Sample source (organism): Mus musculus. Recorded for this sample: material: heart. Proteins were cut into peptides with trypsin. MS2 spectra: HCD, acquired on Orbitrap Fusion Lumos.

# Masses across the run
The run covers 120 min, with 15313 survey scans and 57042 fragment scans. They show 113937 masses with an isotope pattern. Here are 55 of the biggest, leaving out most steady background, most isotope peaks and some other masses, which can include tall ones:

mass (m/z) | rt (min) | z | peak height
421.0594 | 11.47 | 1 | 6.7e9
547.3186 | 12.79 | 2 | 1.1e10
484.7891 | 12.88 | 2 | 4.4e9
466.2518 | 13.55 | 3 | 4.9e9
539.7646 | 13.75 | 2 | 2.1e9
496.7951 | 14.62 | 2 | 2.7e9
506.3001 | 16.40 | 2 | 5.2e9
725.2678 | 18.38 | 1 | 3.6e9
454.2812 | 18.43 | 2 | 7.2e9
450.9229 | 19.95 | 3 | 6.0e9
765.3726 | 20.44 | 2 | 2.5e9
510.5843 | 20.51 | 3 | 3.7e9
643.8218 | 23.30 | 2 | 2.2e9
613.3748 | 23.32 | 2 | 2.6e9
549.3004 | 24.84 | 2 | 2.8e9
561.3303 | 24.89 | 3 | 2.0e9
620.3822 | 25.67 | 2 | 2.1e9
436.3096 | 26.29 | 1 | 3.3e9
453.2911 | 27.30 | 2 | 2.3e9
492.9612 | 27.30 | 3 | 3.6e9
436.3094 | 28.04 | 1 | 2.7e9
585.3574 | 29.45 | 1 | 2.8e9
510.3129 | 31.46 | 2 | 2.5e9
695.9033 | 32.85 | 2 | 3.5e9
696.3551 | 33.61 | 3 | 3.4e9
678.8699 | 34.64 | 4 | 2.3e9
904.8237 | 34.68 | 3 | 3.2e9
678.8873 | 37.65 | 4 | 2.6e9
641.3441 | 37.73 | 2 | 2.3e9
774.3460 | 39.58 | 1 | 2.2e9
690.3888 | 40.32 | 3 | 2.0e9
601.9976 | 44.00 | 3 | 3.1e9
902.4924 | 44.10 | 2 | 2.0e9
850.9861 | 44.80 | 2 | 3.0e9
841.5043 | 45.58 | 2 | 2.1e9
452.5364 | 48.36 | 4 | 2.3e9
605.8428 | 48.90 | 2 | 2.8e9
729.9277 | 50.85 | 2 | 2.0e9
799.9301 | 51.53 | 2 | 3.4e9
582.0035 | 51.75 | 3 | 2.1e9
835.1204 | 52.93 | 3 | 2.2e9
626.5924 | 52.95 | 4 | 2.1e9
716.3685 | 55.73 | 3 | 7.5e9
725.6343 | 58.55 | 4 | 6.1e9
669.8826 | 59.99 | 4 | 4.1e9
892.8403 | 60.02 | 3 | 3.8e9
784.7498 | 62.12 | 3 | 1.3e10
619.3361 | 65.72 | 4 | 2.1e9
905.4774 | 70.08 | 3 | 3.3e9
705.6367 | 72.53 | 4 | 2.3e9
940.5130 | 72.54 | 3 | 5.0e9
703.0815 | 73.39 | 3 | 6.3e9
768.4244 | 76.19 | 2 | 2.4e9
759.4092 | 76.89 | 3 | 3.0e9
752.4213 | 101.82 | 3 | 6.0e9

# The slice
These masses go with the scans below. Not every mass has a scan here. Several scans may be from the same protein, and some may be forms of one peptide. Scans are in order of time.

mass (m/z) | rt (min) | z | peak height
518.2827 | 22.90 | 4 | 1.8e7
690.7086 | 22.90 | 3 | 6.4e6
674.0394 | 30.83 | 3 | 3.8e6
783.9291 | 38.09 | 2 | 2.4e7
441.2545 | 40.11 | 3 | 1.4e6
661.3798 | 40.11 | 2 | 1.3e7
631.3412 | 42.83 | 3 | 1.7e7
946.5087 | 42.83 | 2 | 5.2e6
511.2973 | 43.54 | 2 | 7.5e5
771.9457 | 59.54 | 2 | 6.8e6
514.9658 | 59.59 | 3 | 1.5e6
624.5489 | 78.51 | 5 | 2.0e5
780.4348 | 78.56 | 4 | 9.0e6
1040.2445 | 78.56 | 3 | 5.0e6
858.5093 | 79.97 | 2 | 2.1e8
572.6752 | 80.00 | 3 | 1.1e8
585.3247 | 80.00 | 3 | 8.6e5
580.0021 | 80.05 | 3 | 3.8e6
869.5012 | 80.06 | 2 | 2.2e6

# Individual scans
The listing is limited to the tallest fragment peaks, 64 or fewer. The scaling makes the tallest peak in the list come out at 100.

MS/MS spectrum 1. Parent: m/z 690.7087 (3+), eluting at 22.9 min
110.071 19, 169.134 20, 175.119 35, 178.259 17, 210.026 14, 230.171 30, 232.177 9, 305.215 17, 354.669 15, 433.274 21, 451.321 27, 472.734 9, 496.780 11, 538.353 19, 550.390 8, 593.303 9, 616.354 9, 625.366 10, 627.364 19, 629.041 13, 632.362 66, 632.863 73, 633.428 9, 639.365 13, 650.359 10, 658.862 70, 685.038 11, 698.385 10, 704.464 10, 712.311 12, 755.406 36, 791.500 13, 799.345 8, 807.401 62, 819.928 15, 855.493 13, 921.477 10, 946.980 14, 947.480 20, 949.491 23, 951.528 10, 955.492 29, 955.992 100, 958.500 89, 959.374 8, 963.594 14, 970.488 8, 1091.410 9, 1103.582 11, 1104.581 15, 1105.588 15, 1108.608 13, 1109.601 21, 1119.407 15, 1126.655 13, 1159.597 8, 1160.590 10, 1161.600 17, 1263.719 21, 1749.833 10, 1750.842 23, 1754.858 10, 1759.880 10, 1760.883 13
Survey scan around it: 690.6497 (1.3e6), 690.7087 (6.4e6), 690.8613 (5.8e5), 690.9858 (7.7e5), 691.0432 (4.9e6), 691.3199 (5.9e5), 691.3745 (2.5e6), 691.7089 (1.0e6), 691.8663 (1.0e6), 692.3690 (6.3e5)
First choice: [+304.2071]-QC[+57.0215]VDHYNEIK[+304.2071]R, probability 99%
From: NADH dehydrogenase [ubiquinone] 1 alpha subcomplex subunit 10, mitochondrial (Ndufa10, Q99LC3)
Identified fragments: 110.071: imm(H) | 175.119: y1 | 305.215: intact tag | 433.274: b1 | 472.734: b5++ | 593.303: b2 | 632.362: y7++ | 632.863: y7++ isotope | 685.038: p-NH3+++ | 807.401: b4 | 963.594: y5 | 1126.655: y6 | 1263.719: y7
Likely also present: [+304.2071]-SC[+57.0215]C[+57.0215]SC[+57.0215]C[+57.0215]PVGC[+57.0215]SK[+304.2071], 3+, precursor 690.65. Ions: 451.321: y1 | 538.353: y2 | 698.385: y3 | 712.311: b3 | 755.406: y4 | 799.345: b4 | 951.528: y6 | 959.374: b5 | 1119.407: b6

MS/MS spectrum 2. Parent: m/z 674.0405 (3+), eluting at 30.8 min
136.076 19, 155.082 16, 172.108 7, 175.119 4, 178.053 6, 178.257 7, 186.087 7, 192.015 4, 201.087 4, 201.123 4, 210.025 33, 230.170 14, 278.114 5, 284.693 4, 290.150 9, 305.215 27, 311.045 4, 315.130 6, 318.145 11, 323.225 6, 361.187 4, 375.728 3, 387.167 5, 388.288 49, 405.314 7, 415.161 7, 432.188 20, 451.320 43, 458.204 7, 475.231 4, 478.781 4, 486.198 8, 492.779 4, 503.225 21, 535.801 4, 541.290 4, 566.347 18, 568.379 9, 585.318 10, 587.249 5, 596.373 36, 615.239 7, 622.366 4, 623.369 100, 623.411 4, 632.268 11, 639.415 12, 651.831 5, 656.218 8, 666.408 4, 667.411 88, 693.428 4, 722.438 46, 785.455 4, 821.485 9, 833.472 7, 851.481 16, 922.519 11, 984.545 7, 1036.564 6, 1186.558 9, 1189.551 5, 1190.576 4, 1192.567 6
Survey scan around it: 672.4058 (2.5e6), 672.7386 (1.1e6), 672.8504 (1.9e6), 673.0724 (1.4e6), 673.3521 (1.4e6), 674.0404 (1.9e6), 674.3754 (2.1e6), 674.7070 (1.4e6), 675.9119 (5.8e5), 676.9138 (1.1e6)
First choice: K[+304.2071]YAPGYNAEVGDK[+304.2071], probability 98%
From: NADH dehydrogenase [ubiquinone] 1 alpha subcomplex subunit 10, mitochondrial (Ndufa10, Q99LC3)
Identified fragments: 136.076: imm(Y) | 155.082: PG internal | 186.087: NA internal | 201.087: AE internal | 278.114: YN internal | 305.215: intact tag | 315.130: NAE internal | 318.145: PGY internal | 405.314: a1 | 432.188: PGYN internal | 451.320: y1 | 492.779: b6++ | 503.225: PGYNA internal | 541.290: b7-NH3++ | 566.347: y2 | 568.379: a2 | 585.318: b8++ | 596.373: b2 | 623.369: y3 | 632.268: PGYNAE internal | 639.415: a3 | 667.411: b3 | 722.438: y4 | 821.485: b5 | 833.472: y5-H2O | 851.481: y5 | 922.519: y6 | 984.545: b6 | 1036.564: y7

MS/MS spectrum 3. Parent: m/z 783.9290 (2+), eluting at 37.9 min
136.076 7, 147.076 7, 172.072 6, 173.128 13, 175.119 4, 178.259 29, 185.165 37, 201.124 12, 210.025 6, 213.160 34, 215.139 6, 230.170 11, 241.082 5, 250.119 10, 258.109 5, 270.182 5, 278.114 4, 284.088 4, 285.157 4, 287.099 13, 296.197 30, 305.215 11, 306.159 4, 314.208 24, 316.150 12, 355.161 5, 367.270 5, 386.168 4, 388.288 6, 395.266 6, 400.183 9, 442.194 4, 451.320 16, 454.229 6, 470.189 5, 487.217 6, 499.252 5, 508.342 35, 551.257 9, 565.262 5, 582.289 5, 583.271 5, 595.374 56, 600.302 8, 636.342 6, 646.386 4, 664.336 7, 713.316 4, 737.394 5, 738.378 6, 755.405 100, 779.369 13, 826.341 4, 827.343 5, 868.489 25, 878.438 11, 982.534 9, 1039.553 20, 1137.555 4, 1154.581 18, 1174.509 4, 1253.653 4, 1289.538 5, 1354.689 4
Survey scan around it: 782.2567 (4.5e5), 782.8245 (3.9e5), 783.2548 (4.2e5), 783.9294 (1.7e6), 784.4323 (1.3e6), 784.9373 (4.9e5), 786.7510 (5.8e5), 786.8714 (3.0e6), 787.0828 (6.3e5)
First choice: VITVDGNIC[+57.0215]SGK[+304.2071], probability 99%
From: NADH dehydrogenase [ubiquinone] 1 alpha subcomplex subunit 10, mitochondrial (Ndufa10, Q99LC3)
Identified fragments: 172.072: GN internal | 173.128: TV-CO internal | 185.165: a2 | 201.124: TV internal | 213.160: b2 | 215.139: IT internal | 285.157: GNI internal | 287.099: DGN internal | 296.197: b3-H2O | 305.215: intact tag | 314.208: b3 | 316.150: TVD internal | 386.168: VDGN internal | 395.266: b4-H2O | 400.183: DGNI internal | 451.320: y1 | 508.342: y2 | 595.374: y3 | 737.394: y4-H2O | 738.378: y4-NH3 | 755.405: y4 | 868.489: y5 | 982.534: y6 | 1039.553: y7 | 1137.555: y8-NH3 | 1154.581: y8 | 1253.653: y9 | 1354.689: y10

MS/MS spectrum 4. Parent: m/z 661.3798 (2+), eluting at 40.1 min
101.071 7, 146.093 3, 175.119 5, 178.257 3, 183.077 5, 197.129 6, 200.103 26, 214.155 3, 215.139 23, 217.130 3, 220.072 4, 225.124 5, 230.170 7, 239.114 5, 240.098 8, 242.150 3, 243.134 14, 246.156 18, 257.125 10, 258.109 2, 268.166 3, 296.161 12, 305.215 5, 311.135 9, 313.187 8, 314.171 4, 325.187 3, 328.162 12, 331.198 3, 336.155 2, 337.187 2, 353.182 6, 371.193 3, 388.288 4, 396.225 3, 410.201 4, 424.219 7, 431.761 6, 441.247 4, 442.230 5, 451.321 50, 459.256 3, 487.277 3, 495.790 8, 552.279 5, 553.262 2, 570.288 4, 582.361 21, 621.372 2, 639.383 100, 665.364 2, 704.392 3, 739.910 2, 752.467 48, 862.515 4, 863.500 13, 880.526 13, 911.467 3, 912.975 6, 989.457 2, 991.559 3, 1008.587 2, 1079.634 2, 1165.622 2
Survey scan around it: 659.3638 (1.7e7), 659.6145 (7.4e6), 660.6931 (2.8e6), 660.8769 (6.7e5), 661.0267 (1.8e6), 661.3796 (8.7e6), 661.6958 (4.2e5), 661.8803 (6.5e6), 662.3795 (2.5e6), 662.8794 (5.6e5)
First choice: EIAQQLGMK[+304.2071], probability 99%
From: NADH dehydrogenase [ubiquinone] 1 alpha subcomplex subunit 10, mitochondrial (Ndufa10, Q99LC3)
Identified fragments: 101.071: imm(Q) | 200.103: AQ internal | 214.155: QL-CO internal | 215.139: a2 | 225.124: b2-H2O | 242.150: QL internal | 243.134: b2 | 257.125: QQ internal | 296.161: b3-H2O | 305.215: intact tag | 313.187: IAQ internal | 314.171: b3 | 328.162: AQQ internal | 424.219: b4-H2O | 441.247: IAQQ internal | 442.230: b4 | 451.321: y1 | 552.279: b5-H2O | 553.262: b5-NH3 | 570.288: b5 | 582.361: y2 | 621.372: y3-H2O | 639.383: y3 | 665.364: b6-H2O | 752.467: y4 | 863.500: y5-NH3 | 880.526: y5 | 991.559: y6-NH3 | 1008.587: y6

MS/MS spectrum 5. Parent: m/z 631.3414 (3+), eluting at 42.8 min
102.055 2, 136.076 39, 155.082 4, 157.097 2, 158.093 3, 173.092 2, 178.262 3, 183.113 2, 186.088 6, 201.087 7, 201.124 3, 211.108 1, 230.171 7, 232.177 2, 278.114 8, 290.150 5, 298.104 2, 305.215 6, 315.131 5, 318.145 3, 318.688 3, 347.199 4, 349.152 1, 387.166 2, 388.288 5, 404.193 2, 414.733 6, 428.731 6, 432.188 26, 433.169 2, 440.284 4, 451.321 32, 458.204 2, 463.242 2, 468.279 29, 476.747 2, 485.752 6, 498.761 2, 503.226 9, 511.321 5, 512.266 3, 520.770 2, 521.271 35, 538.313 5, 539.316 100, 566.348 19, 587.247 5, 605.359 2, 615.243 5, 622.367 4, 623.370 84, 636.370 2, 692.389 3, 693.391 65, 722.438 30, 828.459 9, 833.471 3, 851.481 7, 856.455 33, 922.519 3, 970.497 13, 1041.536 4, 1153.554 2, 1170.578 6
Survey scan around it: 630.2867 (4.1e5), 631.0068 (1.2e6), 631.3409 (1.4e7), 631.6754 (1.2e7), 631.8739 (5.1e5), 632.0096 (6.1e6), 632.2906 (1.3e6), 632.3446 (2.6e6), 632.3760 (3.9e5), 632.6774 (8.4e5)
Relative to scan 2, this peptide measures about 128.10 Da lighter. Shared peaks include that scan's y1, y2, y3, y4, y5 and y6. Shifted by that mass: that scan's b2 to 468.279 (b1 here), b3 to 539.316 (b2 here), b5 to 693.391 (b4 here), b6 to 856.455 (b5 here).
First choice: [+304.2071]-YAPGYNAEVGDK[+304.2071], probability 99%
From: NADH dehydrogenase [ubiquinone] 1 alpha subcomplex subunit 10, mitochondrial (Ndufa10, Q99LC3)
Identified fragments: 102.055: imm(E) | 136.076: imm(Y) | 155.082: PG internal | 157.097: VG internal | 158.093: NA-CO internal | 173.092: AE-CO internal | 186.088: NA internal | 201.087: AE internal | 278.114: YN internal | 305.215: intact tag | 315.131: NAE internal | 318.145: PGY internal | 349.152: YNA internal | 432.188: PGYN internal | 440.284: a1 | 451.321: y1 | 468.279: b1 | 503.226: PGYNA internal | 511.321: a2 | 539.316: b2 | 566.348: y2 | 605.359: y3-H2O | 623.370: y3 | 636.370: b3 | 693.391: b4 | 722.438: y4 | 828.459: a5 | 833.471: y5-H2O | 851.481: y5 | 856.455: b5 | 922.519: y6 | 970.497: b6 | 1041.536: b7 | 1153.554: b8-NH3 | 1170.578: b8

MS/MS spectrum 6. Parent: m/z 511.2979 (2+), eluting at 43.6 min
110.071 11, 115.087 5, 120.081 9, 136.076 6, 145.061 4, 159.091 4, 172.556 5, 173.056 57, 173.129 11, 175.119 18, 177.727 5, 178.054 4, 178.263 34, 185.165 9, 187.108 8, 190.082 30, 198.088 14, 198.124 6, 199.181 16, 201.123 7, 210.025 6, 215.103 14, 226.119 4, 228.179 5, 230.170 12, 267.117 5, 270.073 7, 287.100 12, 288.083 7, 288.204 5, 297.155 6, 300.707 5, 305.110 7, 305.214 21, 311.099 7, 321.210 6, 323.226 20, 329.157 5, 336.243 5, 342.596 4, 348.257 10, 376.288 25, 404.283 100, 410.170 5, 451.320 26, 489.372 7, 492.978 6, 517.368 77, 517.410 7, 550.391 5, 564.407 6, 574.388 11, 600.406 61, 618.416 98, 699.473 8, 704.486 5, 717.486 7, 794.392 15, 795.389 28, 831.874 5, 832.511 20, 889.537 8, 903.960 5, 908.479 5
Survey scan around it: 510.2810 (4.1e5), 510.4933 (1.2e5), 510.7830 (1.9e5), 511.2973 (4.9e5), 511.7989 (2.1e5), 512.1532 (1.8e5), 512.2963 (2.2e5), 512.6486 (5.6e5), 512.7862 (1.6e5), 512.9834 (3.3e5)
First choice: [+304.2071]-VITVDGN, probability 95%
From: NADH dehydrogenase [ubiquinone] 1 alpha subcomplex subunit 10, mitochondrial (Ndufa10, Q99LC3) (or a close relative)
Identified fragments: 173.056: y2-NH3 | 173.129: TV-CO internal | 187.108: VD-CO internal | 190.082: y2 | 201.123: TV internal | 215.103: VD internal | 287.100: y3-H2O | 288.083: y3-NH3 | 305.110: y3 | 305.214: intact tag | 376.288: a1 | 404.283: b1 | 489.372: a2 | 517.368: b2 | 600.406: b3-H2O | 618.416: b3 | 699.473: b4-H2O | 717.486: b4 | 832.511: b5 | 889.537: b6

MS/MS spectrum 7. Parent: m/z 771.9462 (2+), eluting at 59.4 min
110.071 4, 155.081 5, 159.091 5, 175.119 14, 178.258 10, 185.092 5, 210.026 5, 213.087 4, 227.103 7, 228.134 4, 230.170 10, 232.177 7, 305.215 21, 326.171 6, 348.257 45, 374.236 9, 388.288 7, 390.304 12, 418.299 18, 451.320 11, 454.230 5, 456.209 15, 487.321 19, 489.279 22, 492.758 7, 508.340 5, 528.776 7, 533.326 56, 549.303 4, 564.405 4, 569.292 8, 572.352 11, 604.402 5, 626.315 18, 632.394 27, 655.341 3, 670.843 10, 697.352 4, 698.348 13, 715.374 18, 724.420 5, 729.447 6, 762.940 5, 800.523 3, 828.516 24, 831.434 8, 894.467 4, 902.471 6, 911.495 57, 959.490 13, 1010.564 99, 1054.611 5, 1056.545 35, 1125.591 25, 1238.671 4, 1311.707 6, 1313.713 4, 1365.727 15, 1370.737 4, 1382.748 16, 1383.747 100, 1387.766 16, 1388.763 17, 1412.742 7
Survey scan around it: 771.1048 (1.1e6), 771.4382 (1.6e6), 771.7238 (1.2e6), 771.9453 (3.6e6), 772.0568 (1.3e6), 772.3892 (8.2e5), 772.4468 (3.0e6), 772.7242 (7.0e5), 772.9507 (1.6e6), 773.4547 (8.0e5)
First choice: [+304.2071]-IDVPVPEVQSR, probability 99%
From: NADH dehydrogenase [ubiquinone] 1 alpha subcomplex subunit 10, mitochondrial (Ndufa10, Q99LC3)
Identified fragments: 175.119: y1 | 227.103: PE internal | 228.134: VQ internal | 305.215: intact tag | 326.171: VPE internal | 390.304: a1 | 418.299: b1 | 454.230: PEVQ internal | 489.279: y4 | 533.326: b2 | 604.402: a3 | 632.394: b3 | 698.348: y6-NH3 | 715.374: y6 | 729.447: b4 | 762.940: p-H2O++ | 800.523: a5 | 828.516: b5 | 894.467: y8-NH3 | 911.495: y8 | 1010.564: y9 | 1054.611: b7 | 1125.591: y10

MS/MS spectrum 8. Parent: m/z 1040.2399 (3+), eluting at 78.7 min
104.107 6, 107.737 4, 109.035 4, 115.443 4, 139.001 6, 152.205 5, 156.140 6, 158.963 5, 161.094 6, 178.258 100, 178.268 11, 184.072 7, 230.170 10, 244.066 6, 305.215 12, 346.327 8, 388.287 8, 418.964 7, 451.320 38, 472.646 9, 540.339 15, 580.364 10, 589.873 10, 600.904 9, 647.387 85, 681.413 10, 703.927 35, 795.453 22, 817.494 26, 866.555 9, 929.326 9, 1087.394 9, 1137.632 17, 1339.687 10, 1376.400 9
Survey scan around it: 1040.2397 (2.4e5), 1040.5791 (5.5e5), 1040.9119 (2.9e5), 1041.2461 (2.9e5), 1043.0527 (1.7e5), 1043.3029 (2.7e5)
First choice: [+304.2071]-EK[+304.2071]VNVDIINFGEEEVNTEK[+304.2071], probability 99%
From: 26S proteasome non-ATPase regulatory subunit 4 (Psmd4, O35226)
Identified fragments: 305.215: intact tag | 451.320: y1 | 540.339: b4++ | 580.364: y2 | 589.873: b5++ | 647.387: b6++ | 681.413: y3 | 703.927: b7++ | 795.453: y4 | 817.494: b9++ | 866.555: b2

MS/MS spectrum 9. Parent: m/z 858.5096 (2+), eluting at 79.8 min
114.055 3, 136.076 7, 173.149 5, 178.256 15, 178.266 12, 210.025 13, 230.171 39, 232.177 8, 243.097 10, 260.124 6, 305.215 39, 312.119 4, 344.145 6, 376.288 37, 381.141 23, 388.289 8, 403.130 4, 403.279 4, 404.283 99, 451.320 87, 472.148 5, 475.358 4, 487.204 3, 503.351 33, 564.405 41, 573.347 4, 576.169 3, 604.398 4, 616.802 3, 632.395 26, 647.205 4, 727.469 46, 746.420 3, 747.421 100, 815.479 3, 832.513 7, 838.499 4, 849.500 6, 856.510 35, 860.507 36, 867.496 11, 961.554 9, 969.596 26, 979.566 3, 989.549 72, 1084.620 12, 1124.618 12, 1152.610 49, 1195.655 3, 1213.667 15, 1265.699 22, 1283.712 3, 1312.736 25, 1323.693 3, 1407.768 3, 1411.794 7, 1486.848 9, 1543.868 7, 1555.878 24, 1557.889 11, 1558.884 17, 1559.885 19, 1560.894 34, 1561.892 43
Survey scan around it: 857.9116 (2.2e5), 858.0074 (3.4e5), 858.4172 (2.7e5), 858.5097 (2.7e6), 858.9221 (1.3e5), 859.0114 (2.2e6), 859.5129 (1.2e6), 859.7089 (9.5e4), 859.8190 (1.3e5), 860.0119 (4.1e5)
First choice: [+304.2071]-VVEDIEYLK[+304.2071], probability 99%
From: NADH dehydrogenase [ubiquinone] 1 alpha subcomplex subunit 10, mitochondrial (Ndufa10, Q99LC3)
Identified fragments: 136.076: imm(Y) | 305.215: intact tag | 344.145: VED internal | 376.288: a1 | 404.283: b1 | 451.320: y1 | 475.358: a2 | 487.204: EDIE internal | 503.351: b2 | 564.405: y2 | 604.398: a3 | 632.395: b3 | 727.469: y3 | 747.421: b4 | 832.513: a5 | 838.499: y4-H2O | 849.500: p-H2O++ | 856.510: y4 | 860.507: b5 | 961.554: a6 | 969.596: y5 | 989.549: b6 | 1084.620: y6 | 1124.618: a7 | 1152.610: b7 | 1195.655: y7-H2O | 1213.667: y7 | 1265.699: b8 | 1312.736: y8

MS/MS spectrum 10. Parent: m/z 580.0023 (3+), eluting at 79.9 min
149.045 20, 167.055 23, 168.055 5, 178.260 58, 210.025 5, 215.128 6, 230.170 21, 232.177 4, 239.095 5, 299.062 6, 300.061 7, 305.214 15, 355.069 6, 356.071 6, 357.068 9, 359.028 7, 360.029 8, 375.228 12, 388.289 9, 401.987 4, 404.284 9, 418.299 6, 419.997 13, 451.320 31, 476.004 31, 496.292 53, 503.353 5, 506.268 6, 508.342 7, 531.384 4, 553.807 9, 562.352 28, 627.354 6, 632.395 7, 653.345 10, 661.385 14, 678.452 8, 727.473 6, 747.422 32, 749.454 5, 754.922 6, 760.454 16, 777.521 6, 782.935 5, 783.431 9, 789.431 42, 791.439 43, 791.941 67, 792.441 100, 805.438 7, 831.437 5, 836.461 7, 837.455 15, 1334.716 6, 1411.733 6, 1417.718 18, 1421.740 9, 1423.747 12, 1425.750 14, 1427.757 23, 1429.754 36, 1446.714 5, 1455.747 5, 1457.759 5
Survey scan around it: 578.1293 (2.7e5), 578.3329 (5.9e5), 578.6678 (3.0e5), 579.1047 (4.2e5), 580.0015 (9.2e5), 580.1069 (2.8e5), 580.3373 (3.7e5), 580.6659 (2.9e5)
Relative to scan 9, the neutral mass is about 21.98 Da heavier. The peaks in common include that scan's b1, b2, b3, b4, y1 and y3. Moved by the same mass: that scan's y8 to 1334.716.
First choice: [+304.2071]-VVEDIEYLK[+304.2071] with a sodium ion in place of a proton (+21.982 Da) (unlocalised), probability 90%
From: NADH dehydrogenase [ubiquinone] 1 alpha subcomplex subunit 10, mitochondrial (Ndufa10, Q99LC3)
Identified fragments: 305.214: intact tag | 404.284: b1 | 451.320: y1 | 496.292: y5++ | 503.353: b2 | 553.807: y6++ | 632.395: b3 | 727.473: y3 | 747.422: b4 | 1334.716: y8

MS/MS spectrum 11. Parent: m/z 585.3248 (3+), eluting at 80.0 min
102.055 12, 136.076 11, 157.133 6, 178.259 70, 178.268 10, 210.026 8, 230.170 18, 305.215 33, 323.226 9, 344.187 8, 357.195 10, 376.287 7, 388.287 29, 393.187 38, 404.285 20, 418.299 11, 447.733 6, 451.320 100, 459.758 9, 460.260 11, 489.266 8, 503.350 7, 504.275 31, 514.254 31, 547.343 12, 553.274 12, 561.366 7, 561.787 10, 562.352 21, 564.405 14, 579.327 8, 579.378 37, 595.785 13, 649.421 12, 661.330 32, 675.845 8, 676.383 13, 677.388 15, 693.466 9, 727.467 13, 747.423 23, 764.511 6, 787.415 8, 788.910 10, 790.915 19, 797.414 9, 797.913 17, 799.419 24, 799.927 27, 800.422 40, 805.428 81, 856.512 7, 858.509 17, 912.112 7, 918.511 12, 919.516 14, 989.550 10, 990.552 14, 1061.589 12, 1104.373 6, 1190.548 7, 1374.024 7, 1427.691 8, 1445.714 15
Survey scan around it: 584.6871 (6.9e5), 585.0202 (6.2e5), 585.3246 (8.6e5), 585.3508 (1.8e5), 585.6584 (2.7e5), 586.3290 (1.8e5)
Compared with scan 9, this peptide measures about 37.95 Da heavier. Recurring here: scan 9's b1, b2, b4, y1, y2 and y3.
First choice: [+304.2071]-VVEDIEYLK[+304.2071], carrying a calcium ion in place of two protons (+37.947 Da) at an undetermined site, probability 90%
From: NADH dehydrogenase [ubiquinone] 1 alpha subcomplex subunit 10, mitochondrial (Ndufa10, Q99LC3)
Identified fragments: 102.055: imm(E) | 136.076: imm(Y) | 305.215: intact tag | 376.287: a1 | 404.285: b1 | 447.733: y4++ | 451.320: y1 | 503.350: b2 | 504.275: y5++ | 553.274: y6-NH3++ | 561.787: y6++ | 564.405: y2 | 675.845: y8++ | 727.467: y3 | 747.423: b4

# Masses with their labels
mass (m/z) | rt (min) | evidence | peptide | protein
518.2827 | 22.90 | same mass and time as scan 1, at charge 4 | [+304.2071]-QC[+57.0215]VDHYNEIK[+304.2071]R | Ndufa10
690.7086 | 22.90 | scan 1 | [+304.2071]-QC[+57.0215]VDHYNEIK[+304.2071]R | Ndufa10
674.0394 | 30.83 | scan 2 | K[+304.2071]YAPGYNAEVGDK[+304.2071] | Ndufa10
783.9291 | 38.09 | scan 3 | VITVDGNIC[+57.0215]SGK[+304.2071] | Ndufa10
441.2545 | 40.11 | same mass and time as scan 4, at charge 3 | EIAQQLGMK[+304.2071] | Ndufa10
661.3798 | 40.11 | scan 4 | EIAQQLGMK[+304.2071] | Ndufa10
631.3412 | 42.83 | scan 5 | [+304.2071]-YAPGYNAEVGDK[+304.2071] | Ndufa10
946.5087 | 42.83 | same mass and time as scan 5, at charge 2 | [+304.2071]-YAPGYNAEVGDK[+304.2071] | Ndufa10
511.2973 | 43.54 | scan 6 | [+304.2071]-VITVDGN | Ndufa10 (or a close relative)
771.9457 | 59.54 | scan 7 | [+304.2071]-IDVPVPEVQSR | Ndufa10
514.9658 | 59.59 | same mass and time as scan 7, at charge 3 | [+304.2071]-IDVPVPEVQSR | Ndufa10
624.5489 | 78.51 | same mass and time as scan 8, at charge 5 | [+304.2071]-EK[+304.2071]VNVDIINFGEEEVNTEK[+304.2071] | Psmd4
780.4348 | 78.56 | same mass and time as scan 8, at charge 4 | [+304.2071]-EK[+304.2071]VNVDIINFGEEEVNTEK[+304.2071] | Psmd4
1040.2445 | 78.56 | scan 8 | [+304.2071]-EK[+304.2071]VNVDIINFGEEEVNTEK[+304.2071] | Psmd4
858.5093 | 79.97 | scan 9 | [+304.2071]-VVEDIEYLK[+304.2071] | Ndufa10
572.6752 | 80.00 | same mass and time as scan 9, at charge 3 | [+304.2071]-VVEDIEYLK[+304.2071] | Ndufa10
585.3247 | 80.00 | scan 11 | [+304.2071]-VVEDIEYLK[+304.2071] plus a calcium ion in place of two protons (+37.947 Da), site not determined | Ndufa10
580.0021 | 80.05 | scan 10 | [+304.2071]-VVEDIEYLK[+304.2071], carrying a sodium ion in place of a proton (+21.982 Da) at an undetermined site | Ndufa10
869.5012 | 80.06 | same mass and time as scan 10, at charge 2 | [+304.2071]-VVEDIEYLK[+304.2071], carrying a sodium ion in place of a proton (+21.982 Da) at an undetermined site | Ndufa10

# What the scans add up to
- Scans 1, 2, 3, 4, 5, 6, 7, 9, 10 and 11: 8 peptides of NADH dehydrogenase [ubiquinone] 1 alpha subcomplex subunit 10, mitochondrial (Ndufa10, Q99LC3). These scans cover residues 59-70, 76-84, 182-192, 207-217, 269-277 and 338-350 of its 355 residues. 1 of the peptides could also come from a close relative.